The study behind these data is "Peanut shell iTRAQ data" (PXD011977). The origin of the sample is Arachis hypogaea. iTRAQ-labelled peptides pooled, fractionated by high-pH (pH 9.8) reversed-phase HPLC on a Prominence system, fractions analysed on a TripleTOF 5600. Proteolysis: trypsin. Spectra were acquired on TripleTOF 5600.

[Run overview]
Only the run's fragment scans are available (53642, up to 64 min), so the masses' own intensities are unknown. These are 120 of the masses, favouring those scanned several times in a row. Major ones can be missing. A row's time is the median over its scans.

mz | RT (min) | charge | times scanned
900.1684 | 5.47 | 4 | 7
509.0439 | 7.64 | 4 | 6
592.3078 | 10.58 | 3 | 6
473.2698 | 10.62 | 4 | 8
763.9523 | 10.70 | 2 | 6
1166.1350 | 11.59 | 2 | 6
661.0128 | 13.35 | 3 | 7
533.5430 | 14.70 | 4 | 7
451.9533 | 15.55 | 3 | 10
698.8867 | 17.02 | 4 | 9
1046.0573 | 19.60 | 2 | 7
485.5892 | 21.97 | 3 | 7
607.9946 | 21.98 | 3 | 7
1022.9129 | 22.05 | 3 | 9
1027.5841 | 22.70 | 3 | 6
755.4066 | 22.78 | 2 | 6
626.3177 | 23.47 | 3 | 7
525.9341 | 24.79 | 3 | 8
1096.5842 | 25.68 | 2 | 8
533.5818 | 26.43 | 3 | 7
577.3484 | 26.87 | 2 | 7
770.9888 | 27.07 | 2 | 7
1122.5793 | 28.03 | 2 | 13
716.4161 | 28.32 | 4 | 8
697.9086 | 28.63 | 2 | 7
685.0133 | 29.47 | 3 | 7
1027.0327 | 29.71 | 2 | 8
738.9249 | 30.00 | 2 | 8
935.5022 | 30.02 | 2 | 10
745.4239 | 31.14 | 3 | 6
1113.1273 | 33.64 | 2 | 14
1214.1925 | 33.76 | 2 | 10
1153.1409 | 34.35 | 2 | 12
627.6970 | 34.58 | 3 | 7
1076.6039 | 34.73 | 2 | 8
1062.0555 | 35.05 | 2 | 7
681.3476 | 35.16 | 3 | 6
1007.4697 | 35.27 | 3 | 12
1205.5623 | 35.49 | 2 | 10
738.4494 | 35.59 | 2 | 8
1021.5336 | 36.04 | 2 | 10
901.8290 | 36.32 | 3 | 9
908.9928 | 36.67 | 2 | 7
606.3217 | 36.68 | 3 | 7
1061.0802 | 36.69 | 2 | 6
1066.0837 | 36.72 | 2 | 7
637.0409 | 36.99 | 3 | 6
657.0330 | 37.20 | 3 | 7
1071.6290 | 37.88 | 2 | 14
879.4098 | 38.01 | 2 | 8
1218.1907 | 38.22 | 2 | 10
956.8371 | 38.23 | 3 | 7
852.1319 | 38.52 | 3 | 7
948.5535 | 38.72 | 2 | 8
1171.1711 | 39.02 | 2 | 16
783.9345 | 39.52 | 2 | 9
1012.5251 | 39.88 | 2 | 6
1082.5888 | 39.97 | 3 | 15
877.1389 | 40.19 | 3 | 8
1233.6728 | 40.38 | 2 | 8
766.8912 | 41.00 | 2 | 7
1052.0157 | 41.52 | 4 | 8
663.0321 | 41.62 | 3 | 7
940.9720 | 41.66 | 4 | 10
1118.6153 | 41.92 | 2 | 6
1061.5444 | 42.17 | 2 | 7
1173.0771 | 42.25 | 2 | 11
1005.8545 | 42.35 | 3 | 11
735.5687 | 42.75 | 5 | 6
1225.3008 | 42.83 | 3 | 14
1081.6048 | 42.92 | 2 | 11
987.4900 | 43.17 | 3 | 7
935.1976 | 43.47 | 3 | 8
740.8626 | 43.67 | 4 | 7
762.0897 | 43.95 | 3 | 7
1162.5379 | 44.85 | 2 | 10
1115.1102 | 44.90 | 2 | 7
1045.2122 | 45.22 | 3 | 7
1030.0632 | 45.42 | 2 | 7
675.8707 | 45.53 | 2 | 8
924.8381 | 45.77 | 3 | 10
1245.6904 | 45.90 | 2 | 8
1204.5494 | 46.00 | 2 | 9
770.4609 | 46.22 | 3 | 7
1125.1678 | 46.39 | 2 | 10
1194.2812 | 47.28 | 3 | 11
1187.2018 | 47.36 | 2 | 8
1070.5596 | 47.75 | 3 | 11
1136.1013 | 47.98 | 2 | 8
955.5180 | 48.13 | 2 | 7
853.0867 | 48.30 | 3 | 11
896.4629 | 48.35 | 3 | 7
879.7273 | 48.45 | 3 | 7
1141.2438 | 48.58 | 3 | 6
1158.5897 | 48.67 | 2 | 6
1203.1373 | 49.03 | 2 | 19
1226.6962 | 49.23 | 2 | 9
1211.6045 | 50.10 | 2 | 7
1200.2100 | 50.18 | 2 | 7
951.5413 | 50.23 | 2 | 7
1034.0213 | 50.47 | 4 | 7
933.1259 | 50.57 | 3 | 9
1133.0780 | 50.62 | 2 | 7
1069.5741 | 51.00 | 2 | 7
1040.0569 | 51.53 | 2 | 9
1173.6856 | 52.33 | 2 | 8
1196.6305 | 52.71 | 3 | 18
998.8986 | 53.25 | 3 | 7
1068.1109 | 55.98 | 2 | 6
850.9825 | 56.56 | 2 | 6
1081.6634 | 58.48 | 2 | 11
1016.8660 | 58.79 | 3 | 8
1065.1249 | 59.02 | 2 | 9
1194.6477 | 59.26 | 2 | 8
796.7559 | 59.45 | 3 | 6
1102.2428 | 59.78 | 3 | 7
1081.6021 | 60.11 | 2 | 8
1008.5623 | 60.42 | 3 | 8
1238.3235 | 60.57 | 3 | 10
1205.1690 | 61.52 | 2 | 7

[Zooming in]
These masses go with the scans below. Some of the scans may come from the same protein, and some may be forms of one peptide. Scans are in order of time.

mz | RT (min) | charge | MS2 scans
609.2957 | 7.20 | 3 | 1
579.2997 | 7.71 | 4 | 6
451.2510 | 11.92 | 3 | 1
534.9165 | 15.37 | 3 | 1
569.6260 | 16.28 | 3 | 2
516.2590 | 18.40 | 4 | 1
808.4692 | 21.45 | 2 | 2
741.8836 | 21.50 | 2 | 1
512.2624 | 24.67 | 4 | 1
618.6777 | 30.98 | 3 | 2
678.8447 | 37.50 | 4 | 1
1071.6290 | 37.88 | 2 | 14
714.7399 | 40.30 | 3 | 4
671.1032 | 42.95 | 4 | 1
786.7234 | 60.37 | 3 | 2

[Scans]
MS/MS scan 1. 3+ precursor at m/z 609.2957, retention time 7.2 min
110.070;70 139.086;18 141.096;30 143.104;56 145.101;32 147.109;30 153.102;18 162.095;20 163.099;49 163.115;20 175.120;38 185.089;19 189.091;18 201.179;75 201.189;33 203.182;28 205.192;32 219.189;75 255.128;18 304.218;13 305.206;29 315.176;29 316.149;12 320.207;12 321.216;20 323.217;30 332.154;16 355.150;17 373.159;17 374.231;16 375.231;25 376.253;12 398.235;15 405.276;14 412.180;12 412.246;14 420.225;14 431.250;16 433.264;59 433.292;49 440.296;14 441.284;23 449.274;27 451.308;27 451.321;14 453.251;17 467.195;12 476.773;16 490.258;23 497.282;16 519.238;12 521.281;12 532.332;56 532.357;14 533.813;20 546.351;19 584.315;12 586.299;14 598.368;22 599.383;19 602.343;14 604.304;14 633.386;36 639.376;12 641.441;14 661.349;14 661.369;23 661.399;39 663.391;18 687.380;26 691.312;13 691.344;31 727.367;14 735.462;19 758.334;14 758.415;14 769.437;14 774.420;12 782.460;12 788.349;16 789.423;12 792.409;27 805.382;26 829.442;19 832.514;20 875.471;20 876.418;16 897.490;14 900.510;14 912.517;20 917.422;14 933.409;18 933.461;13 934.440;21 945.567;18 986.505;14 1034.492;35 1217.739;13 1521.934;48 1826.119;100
Fragment assignments: y1 (175.120) | y3 (375.231) | y4 (490.258) | y5 (604.304) | y6 (691.344) | y7 (805.382) | y8 (876.418) | y10 (1034.492) | b1 (433.264) | b2 (532.332) | b4 (792.409) | y5-H2O (586.299) | y7-NH3 (788.349) | b4-H2O (774.420) | b5-H2O (875.471) | b6-NH3 (933.461) | a1 (405.276) | a3 (633.386) | internal DVT (316.149)
Leading candidate: (itraq8)-QVEMTGANSNDVTR
ID confidence: high
Protein: FHA domain-containing protein (Ahy_A04g017432, A0A445DB03)

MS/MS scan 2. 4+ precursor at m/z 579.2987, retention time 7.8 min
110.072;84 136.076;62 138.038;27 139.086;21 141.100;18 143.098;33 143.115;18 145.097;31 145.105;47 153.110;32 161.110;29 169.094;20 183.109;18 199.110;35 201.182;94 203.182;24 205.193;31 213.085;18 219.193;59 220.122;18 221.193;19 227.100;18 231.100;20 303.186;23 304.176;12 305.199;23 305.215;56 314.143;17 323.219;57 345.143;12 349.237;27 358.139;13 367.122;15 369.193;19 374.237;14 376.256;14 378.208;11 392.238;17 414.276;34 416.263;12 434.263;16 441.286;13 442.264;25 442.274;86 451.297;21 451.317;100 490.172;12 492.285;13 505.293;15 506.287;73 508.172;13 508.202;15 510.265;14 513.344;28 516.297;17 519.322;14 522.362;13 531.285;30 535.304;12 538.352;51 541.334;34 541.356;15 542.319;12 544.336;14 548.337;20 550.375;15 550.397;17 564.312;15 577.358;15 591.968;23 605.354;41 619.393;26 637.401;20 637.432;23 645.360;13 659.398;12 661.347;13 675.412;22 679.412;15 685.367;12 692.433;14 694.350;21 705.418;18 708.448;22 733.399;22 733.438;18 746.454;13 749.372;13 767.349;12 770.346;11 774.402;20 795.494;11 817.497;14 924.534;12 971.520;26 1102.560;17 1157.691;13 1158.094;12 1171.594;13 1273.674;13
Fragment assignments: y1 (451.317) | y2 (538.352) | y3 (675.412) | y4 (746.454) | y5 (817.497) | y7 2+ (510.265) | y8 3+ (378.208) | y12 2+ (774.402) | y14 3+ (591.968) | b1 (442.274) | b2 (541.334) | b11 2+ (749.372) | a1 (414.276) | a2 (513.344) | internal SDAA (345.143) | H immonium (110.072) | whole tag (305.215)
Leading candidate: (itraq8)-HVPETEQGLSDAAHSK(itraq8)
ID confidence: high
Protein: Semialdehyde dehydrogenase NAD-binding domain-containing protein (Ahy_A10g049498, A0A445B796)

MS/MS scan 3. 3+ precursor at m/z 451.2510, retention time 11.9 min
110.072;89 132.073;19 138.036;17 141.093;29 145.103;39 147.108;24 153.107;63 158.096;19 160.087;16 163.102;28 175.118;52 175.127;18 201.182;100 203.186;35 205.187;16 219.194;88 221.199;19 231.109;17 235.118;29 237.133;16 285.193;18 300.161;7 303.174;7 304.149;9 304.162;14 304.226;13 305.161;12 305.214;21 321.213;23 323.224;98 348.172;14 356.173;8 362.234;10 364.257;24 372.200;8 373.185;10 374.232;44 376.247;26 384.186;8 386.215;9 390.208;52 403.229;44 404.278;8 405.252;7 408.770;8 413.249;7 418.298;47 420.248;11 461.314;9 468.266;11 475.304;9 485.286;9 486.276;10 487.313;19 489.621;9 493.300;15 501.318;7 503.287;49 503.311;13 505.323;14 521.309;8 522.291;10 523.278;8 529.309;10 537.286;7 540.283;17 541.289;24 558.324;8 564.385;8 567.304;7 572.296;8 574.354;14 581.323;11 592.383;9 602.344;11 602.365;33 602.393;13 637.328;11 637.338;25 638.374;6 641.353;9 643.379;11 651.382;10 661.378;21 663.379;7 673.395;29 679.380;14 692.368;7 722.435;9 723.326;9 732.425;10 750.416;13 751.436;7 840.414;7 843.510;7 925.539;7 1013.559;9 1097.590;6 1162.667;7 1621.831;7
Fragment assignments: y1 (175.118) | y3 (403.229) | b1 (418.298) | b2 (505.323) | b3 (602.393) | y4-H2O (486.276) | b2-H2O (487.313) | whole tag (305.214)
Leading candidate: (itraq8)-ISPVM(ox)TDLR
ID confidence: low
Could also be: (itraq8)-LSPLNHNPR, very low; (itraq8)-LSNVSSRER, very low
Different peptides fit this precursor.

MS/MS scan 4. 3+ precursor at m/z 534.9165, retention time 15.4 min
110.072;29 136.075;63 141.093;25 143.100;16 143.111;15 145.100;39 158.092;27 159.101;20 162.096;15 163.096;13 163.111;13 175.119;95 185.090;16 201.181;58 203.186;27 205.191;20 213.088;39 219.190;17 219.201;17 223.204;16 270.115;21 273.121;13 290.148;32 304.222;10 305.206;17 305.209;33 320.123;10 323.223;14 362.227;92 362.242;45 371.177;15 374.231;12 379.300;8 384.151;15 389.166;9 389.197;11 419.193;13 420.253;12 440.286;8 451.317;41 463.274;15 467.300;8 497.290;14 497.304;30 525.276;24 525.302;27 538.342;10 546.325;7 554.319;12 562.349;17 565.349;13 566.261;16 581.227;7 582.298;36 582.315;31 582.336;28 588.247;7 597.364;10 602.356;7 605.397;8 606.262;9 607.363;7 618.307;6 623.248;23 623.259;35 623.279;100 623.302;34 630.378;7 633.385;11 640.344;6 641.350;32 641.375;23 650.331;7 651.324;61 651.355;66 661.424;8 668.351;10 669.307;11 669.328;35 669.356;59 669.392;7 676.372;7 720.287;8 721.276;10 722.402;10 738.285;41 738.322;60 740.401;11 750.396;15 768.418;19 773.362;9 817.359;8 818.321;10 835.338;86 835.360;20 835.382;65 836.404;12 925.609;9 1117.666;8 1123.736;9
Fragment assignments: y1 (175.119) | y2 (290.148) | y3 (419.193) | y4 (566.261) | y5 (623.279) | y7 (835.360) | b1 (362.227) | b2 (525.302) | b3 (582.315) | b4 (669.356) | b5 (768.418) | y1-NH3 (158.092) | y2-NH3 (273.121) | y5-NH3 (606.262) | y6-H2O (720.287) | y6-NH3 (721.276) | y7-H2O (817.359) | y7-NH3 (818.321) | b5-H2O (750.396) | a2 (497.304) | a3 (554.319) | internal DGF (320.123) | Y immonium (136.075)
Leading candidate: (itraq8)-GYGSVPDGFEDR
ID confidence: high
Protein: Glycosyltransferase (Ahy_B03g068286, A0A445A982)

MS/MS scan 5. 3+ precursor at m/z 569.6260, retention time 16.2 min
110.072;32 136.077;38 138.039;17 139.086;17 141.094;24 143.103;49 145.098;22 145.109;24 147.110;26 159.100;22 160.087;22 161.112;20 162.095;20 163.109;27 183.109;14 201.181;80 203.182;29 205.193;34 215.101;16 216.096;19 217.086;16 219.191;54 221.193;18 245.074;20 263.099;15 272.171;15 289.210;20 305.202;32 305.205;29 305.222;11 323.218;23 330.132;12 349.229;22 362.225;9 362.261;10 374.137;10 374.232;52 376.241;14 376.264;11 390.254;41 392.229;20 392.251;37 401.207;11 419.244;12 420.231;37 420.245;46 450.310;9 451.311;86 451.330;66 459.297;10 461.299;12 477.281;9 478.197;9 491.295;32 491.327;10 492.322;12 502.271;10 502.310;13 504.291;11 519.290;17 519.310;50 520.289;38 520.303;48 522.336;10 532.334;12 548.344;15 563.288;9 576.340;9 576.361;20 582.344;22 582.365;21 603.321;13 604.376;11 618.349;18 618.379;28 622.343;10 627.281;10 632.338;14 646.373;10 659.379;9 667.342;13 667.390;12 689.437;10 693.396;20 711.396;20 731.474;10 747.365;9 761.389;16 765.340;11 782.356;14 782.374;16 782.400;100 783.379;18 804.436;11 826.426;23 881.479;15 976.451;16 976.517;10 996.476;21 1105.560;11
Fragment assignments: y1 (451.311) | y2 (582.365) | y3 (711.396) | y4 (826.426) | b1 (392.251) | b2 (520.303) | b4 (782.400) | b5 (881.479) | b6 (996.476) | y3-H2O (693.396)
Leading candidate: (itraq8)-SQFDVDEMK(itraq8)
ID confidence: high
Protein: Acyl-coenzyme A oxidase (Ahy_A01g002915, A0A445ES50)

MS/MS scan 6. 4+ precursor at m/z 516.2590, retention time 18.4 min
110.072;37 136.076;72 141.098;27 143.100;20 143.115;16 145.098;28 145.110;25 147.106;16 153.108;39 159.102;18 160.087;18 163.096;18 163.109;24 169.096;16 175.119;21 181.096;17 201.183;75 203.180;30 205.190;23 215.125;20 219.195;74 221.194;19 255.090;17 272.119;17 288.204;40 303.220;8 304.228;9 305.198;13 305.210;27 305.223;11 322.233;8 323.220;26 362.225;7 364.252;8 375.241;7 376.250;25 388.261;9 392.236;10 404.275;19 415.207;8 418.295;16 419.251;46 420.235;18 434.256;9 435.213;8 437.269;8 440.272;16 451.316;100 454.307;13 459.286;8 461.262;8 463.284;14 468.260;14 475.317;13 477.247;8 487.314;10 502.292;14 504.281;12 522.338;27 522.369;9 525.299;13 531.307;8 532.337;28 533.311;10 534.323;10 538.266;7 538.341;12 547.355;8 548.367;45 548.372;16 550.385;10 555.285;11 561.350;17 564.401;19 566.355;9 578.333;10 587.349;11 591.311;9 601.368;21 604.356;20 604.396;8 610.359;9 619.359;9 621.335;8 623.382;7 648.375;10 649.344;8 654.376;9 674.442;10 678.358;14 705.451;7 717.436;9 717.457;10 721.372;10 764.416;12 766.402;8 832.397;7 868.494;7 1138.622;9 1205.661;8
Fragment assignments: y1 (451.316) | b1 (419.251) | b2 (532.337) | b4 (766.402) | whole tag (305.210)
Leading candidate: (itraq8)-NISM(ox)GMNLNNMAK(itraq8)
ID confidence: low
Could also be: (itraq8)-NISMGMNLNNM(ox)AK(itraq8), very low
The site of the modification is ambiguous.
Protein: DNA sliding clamp PCNA (Ahy_A06g026732, A0A445CLH1)

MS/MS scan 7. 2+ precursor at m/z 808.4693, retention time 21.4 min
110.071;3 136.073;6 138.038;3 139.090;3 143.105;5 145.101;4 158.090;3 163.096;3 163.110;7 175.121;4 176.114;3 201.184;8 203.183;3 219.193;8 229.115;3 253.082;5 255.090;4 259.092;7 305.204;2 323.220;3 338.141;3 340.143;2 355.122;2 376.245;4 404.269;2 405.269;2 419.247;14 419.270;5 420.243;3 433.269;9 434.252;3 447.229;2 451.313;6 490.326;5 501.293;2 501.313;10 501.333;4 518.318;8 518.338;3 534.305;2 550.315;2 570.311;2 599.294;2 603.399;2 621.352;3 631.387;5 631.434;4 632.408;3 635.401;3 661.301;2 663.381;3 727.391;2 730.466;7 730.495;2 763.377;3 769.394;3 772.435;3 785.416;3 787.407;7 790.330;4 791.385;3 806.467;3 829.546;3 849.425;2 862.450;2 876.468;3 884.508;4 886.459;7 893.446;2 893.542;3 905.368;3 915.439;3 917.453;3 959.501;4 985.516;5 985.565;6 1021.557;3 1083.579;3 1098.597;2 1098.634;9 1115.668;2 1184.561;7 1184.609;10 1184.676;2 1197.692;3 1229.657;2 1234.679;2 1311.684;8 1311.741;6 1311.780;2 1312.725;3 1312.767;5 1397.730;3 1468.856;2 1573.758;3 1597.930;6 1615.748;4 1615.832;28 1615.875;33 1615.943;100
Fragment assignments: y1 (175.121) | y5 (501.313) | y9 (787.407) | y10 (886.459) | y12 (1098.634) | y13 (1197.692) | b2 (518.318) | b4 (730.466) | b5 (829.546) | b11 (1229.657) | y1-NH3 (158.090) | y9-H2O (769.394) | b2-NH3 (501.293) | b9-NH3 (1098.597) | b12-NH3 (1311.741) | a2 (490.326) | p (1615.943)
Leading candidate: (itraq8)-NVLVVGGGDGGVLR
ID confidence: fairly high
Protein: PABS domain-containing protein (Ahy_A08g038052, A0A445BSI1)

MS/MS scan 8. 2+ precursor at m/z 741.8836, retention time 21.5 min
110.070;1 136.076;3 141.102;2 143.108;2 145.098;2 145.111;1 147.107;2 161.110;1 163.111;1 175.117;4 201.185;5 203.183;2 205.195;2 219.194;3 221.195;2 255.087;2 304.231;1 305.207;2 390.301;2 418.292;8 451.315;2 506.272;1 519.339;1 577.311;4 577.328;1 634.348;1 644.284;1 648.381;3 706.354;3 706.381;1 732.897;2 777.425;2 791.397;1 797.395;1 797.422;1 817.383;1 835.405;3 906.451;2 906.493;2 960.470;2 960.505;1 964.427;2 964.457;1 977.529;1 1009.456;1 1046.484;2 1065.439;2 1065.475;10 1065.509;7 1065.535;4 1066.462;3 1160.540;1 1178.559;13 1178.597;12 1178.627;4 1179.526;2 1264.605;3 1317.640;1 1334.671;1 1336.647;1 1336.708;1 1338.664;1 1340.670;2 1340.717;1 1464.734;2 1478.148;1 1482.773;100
Fragment assignments: y1 (175.117) | y4 (506.272) | y5 (577.311) | y6 (706.354) | y7 (835.405) | y8 (964.427) | y9 (1065.475) | b1 (418.292) | b2 (519.339) | b3 (648.381) | b4 (777.425) | b5 (906.451) | y7-H2O (817.383) | a1 (390.301) | p (1482.773)
Leading candidate: (itraq8)-LTEEEASMLR
ID confidence: high
Protein: Acyl-coenzyme A oxidase (Ahy_A01g002915, A0A445ES50)

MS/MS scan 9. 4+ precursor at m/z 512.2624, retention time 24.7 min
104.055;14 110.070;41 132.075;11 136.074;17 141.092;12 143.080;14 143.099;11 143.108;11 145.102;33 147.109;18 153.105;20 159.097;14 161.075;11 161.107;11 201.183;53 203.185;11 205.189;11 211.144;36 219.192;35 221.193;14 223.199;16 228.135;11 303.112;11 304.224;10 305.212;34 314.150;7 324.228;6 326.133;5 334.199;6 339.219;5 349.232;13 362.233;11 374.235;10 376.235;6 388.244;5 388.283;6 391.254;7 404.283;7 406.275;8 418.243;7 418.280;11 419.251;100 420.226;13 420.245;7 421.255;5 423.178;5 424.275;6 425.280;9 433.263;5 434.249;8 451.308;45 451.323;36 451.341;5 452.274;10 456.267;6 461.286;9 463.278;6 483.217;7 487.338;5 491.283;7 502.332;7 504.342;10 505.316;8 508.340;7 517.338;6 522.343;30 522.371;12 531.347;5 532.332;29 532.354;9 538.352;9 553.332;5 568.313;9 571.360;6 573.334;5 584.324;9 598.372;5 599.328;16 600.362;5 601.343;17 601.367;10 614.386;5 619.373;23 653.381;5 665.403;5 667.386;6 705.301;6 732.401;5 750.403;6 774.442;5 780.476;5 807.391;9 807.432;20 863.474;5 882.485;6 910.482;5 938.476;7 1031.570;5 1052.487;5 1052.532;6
Fragment assignments: y1 (451.323) | b1 (419.251) | b2 (532.332) | b3 (619.373) | b4 (750.403) | b5 (807.432) | b6 (938.476) | b7 (1052.532) | b3-H2O (601.367) | b4-H2O (732.401) | a1 (391.254) | a2 (504.342) | a6 (910.482) | internal GMN (303.112) | M immonium (104.055) | whole tag (305.212)
Leading candidate: (itraq8)-NISMGMNLNNMAK(itraq8)
ID confidence: high
Protein: DNA sliding clamp PCNA (Ahy_A06g026732, A0A445CLH1)

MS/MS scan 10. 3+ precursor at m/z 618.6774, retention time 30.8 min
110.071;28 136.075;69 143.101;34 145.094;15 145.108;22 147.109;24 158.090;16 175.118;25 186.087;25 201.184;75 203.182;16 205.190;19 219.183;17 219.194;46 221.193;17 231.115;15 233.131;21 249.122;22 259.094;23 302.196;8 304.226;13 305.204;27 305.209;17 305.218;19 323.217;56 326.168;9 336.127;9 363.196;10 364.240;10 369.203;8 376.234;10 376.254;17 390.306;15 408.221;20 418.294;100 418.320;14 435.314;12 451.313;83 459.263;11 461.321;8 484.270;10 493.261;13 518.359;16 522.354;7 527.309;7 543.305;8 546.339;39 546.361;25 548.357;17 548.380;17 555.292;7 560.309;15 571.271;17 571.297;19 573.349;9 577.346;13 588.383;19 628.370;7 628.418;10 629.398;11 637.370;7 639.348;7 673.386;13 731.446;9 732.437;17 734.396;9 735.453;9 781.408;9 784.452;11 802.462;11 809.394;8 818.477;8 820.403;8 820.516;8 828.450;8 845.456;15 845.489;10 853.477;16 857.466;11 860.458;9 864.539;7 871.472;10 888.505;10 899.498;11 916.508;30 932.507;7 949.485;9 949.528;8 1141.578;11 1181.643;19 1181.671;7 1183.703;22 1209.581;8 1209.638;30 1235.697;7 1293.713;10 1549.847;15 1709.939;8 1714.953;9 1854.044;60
Fragment assignments: y1 (175.118) | y4 (459.263) | y5 (560.309) | y6 (673.386) | y8 (949.528) | y10 (1209.638) | b1 (376.254) | b3 2+ (323.217) | b7 (1181.671) | y1-NH3 (158.090) | b3-NH3 (628.418) | p (1854.044) | Y immonium (136.075) | whole tag (305.209)
Leading candidate: (itraq8)-ALRPYFELTNAVR
ID confidence: high
Protein: PCI domain-containing protein (Ahy_A07g034732, A0A445CCK0)

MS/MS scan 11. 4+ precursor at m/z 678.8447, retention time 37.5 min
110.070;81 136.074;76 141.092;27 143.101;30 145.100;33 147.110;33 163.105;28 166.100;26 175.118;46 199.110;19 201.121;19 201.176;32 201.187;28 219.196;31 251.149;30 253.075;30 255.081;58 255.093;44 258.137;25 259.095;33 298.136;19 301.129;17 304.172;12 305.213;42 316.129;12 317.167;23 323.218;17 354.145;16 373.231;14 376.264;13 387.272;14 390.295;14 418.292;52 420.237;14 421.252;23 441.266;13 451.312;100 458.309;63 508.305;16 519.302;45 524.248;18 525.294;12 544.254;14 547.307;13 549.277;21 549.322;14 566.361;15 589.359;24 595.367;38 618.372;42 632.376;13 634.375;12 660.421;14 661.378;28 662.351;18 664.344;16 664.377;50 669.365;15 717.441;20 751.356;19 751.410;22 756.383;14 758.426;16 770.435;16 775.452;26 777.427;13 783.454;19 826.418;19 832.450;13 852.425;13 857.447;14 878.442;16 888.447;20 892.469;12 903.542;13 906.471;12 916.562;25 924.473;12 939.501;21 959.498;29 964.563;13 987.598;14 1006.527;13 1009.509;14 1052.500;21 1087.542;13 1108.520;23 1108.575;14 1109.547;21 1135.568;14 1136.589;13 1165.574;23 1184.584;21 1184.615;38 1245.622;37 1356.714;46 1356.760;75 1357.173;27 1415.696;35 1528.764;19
Fragment assignments: y1 (175.118) | y3 (387.272) | y4 (458.309) | y5 (595.367) | y6 (758.426) | y9 (1087.542) | y10 (1184.615) | b1 (418.292) | b3 (664.377) | b5 (892.469) | b8 (1245.622) | b10 (1415.696) | a1 (390.295) | internal PEA (298.136) | internal HLGI (421.252) | H immonium (110.070) | Y immonium (136.074) | whole tag (305.213)
Leading candidate: (itraq8)-LMDIDSEHLGIPEAEYHAIVR
ID confidence: high
Protein: DNA sliding clamp PCNA (Ahy_A06g026732, A0A445CLH1)

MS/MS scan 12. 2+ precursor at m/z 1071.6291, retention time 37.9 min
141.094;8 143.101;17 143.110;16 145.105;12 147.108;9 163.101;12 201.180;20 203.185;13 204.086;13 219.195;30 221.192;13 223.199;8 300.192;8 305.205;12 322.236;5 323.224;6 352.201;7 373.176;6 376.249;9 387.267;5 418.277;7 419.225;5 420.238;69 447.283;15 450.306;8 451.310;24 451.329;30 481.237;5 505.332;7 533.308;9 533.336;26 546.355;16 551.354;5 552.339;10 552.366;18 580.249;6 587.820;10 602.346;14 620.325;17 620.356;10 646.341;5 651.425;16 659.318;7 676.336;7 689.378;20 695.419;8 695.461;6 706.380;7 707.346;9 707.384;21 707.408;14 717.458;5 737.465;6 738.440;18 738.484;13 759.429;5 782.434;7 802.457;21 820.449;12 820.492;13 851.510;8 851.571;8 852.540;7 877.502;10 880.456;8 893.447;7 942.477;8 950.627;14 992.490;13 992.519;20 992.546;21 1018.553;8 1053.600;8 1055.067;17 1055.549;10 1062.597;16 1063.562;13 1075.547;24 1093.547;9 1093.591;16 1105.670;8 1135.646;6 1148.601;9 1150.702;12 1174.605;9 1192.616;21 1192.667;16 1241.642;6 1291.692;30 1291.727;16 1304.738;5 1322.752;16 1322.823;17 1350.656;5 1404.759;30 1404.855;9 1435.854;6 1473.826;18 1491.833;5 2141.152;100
Fragment assignments: y1 (451.310) | y2 (552.366) | y3 (651.425) | y6 (950.627) | y11 (1435.854) | b1 (420.238) | b3 (620.356) | b4 (707.384) | b6 (877.502) | b7 (992.519) | b8 (1093.547) | b9 (1192.616) | b10 (1291.692) | b12 (1491.833) | b3-H2O (602.346) | b4-H2O (689.378) | b5-H2O (802.457) | b8-H2O (1075.547) | b9-H2O (1174.605) | b12-H2O (1473.826) | a2 (505.332) | internal TVV (300.192)
Leading candidate: (itraq8)-DLSSIGDTVVISVTK(itraq8)
ID confidence: high
Protein: DNA sliding clamp PCNA (Ahy_A06g026732, A0A445CLH1)

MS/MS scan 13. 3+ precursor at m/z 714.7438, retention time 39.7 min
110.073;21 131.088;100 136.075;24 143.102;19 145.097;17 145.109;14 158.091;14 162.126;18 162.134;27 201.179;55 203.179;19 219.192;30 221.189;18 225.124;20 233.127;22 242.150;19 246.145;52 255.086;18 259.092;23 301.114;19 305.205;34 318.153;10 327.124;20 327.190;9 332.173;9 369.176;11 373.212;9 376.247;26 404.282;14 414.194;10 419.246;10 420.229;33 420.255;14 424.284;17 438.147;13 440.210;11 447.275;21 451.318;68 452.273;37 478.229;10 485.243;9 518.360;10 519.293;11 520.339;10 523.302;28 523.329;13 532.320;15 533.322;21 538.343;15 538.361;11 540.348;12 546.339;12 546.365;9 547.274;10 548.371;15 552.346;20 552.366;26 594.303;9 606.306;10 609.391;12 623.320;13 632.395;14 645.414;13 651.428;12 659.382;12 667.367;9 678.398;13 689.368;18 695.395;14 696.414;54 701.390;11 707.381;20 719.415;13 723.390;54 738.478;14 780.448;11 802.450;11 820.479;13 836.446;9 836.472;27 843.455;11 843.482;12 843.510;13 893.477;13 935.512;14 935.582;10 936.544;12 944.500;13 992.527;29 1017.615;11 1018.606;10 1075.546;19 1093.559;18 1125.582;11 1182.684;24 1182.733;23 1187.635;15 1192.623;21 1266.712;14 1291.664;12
Same neutral mass as scan 12, at another charge, but 2 min later. Shared peaks include scan 12's b4, b7, b8, b9, y1, y2 and y3.
Fragment assignments: y1 (451.318) | y2 (552.366) | y3 (651.428) | y4 (738.478) | b2 (533.322) | b4 (707.381) | b5 (820.479) | b7 (992.527) | b8 (1093.559) | b9 (1192.623) | b4-H2O (689.368) | b5-H2O (802.450) | b8-H2O (1075.546)
Leading candidate: (itraq8)-DLSSIGDTVVISVTK(itraq8)
ID confidence: high
Protein: DNA sliding clamp PCNA (Ahy_A06g026732, A0A445CLH1)

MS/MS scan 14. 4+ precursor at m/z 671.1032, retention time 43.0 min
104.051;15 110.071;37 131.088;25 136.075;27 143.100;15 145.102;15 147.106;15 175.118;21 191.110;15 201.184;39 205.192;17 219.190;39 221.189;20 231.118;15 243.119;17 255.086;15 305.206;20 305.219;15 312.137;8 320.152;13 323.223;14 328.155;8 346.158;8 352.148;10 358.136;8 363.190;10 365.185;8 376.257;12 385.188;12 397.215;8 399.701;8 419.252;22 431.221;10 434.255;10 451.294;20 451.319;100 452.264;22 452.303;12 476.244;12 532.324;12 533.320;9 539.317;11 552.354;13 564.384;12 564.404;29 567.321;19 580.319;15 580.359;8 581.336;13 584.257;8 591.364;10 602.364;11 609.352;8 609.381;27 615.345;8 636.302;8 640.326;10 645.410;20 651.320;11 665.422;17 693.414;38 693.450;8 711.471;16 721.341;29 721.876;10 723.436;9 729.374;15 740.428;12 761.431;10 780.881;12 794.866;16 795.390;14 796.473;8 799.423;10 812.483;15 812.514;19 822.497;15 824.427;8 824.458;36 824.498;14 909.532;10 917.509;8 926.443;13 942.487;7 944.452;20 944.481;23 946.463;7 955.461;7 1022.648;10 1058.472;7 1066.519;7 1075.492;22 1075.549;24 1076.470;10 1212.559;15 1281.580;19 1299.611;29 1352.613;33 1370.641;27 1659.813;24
Fragment assignments: y1 (451.319) | y2 (564.404) | y3 (711.471) | y4 (812.514) | y6 (1022.648) | b2 (615.345) | b3 (729.374) | b5 (944.481) | b7 (1212.559) | b8 (1299.611) | b9 (1370.641) | b10 2+ (721.341) | b11 2+ (794.866) | b12 (1659.813) | b6-NH3 (1058.472) | b8-H2O (1281.580) | b9-H2O (1352.613) | b14-H2O 2+ (926.443) | M immonium (104.051) | H immonium (110.071) | Y immonium (136.075)
Leading candidate: (itraq8)-FYNSQMHSAAFALPTFLK(itraq8)
ID confidence: high
Protein: PABS domain-containing protein (Ahy_A08g038052, A0A445BSI1)

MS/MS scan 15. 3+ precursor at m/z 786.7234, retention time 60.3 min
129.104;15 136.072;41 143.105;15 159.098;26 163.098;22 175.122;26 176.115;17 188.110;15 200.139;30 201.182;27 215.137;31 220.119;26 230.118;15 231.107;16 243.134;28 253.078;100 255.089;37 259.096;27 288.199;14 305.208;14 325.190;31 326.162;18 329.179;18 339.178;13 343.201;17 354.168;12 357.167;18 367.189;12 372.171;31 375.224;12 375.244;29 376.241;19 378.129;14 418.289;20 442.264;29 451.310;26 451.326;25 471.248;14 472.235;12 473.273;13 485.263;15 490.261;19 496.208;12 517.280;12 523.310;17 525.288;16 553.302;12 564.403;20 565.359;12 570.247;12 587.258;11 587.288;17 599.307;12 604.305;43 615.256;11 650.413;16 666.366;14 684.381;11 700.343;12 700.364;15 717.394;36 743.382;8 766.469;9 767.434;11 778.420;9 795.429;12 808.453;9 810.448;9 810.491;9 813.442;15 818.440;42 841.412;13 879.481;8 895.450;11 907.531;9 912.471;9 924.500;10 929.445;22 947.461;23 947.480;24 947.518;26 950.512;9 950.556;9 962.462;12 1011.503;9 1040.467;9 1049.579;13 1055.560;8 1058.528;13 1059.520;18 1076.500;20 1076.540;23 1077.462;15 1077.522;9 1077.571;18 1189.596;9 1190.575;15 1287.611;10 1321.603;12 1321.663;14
Fragment assignments: y1 (175.122) | y2 (288.199) | y4 (490.261) | y5 (604.305) | y6 (717.394) | y7 (818.440) | y8 (947.480) | y9 (1076.540) | y10 (1189.596) | b2 (215.137) | b3 (343.201) | b4 (442.264) | b6 (684.381) | b7 (813.442) | b9 (1055.560) | y5-NH3 (587.288) | y6-NH3 (700.364) | y9-H2O (1058.528) | b3-H2O (325.190) | b7-H2O (795.429) | internal TQV (329.179) | internal VLEE (471.248) | internal LEEL (485.263)
Leading candidate: ITQVLEELENLEETLNDSIR
ID confidence: high
Protein: FHA domain-containing protein (Ahy_A04g017432, A0A445DB03)

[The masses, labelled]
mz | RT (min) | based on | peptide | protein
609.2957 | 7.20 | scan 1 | (itraq8)-QVEMTGANSNDVTR | FHA domain-containing protein (A0A445DB03)
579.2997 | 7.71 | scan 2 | (itraq8)-HVPETEQGLSDAAHSK(itraq8) | Semialdehyde dehydrogenase NAD-binding domain-containing protein (A0A445B796)
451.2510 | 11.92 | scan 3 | (itraq8)-ISPVM(ox)TDLR (only a guess) | -
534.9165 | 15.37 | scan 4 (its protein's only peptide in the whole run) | (itraq8)-GYGSVPDGFEDR | Glycosyltransferase (A0A445A982) (rests on one peptide)
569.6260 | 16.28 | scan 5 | (itraq8)-SQFDVDEMK(itraq8) | Acyl-coenzyme A oxidase (A0A445ES50)
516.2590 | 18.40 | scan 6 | (itraq8)-NISM(ox)GMNLNNMAK(itraq8) (site uncertain) | DNA sliding clamp PCNA (A0A445CLH1)
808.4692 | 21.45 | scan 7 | (itraq8)-NVLVVGGGDGGVLR | PABS domain-containing protein (A0A445BSI1)
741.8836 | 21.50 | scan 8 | (itraq8)-LTEEEASMLR | Acyl-coenzyme A oxidase (A0A445ES50)
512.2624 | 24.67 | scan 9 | (itraq8)-NISMGMNLNNMAK(itraq8) | DNA sliding clamp PCNA (A0A445CLH1)
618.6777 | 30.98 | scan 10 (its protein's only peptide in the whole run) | (itraq8)-ALRPYFELTNAVR | PCI domain-containing protein (A0A445CCK0) (rests on one peptide)
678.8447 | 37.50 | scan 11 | (itraq8)-LMDIDSEHLGIPEAEYHAIVR | DNA sliding clamp PCNA (A0A445CLH1)
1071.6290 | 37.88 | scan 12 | (itraq8)-DLSSIGDTVVISVTK(itraq8) | DNA sliding clamp PCNA (A0A445CLH1)
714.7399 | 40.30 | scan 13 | (itraq8)-DLSSIGDTVVISVTK(itraq8) | DNA sliding clamp PCNA (A0A445CLH1)
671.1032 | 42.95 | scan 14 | (itraq8)-FYNSQMHSAAFALPTFLK(itraq8) | PABS domain-containing protein (A0A445BSI1)
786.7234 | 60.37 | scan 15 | ITQVLEELENLEETLNDSIR | FHA domain-containing protein (A0A445DB03)

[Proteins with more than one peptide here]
- Scans 1 and 15: 2 peptides of FHA domain-containing protein (Ahy_A04g017432, A0A445DB03). These scans cover residues 360-379 and 686-699 of its 781 residues.
- Scans 5 and 8: 2 peptides of Acyl-coenzyme A oxidase (Ahy_A01g002915, A0A445ES50). These scans cover residues 14-22 and 81-90 of its 668 residues.
- Scans 6, 9, 11, 12 and 13: 3 peptides of DNA sliding clamp PCNA (Ahy_A06g026732, A0A445CLH1). These scans cover residues 65-77, 118-138 and 150-164 of its 266 residues.
- Scans 7 and 14: 2 peptides of PABS domain-containing protein (Ahy_A08g038052, A0A445BSI1). These scans cover residues 145-158 and 333-350 of its 362 residues.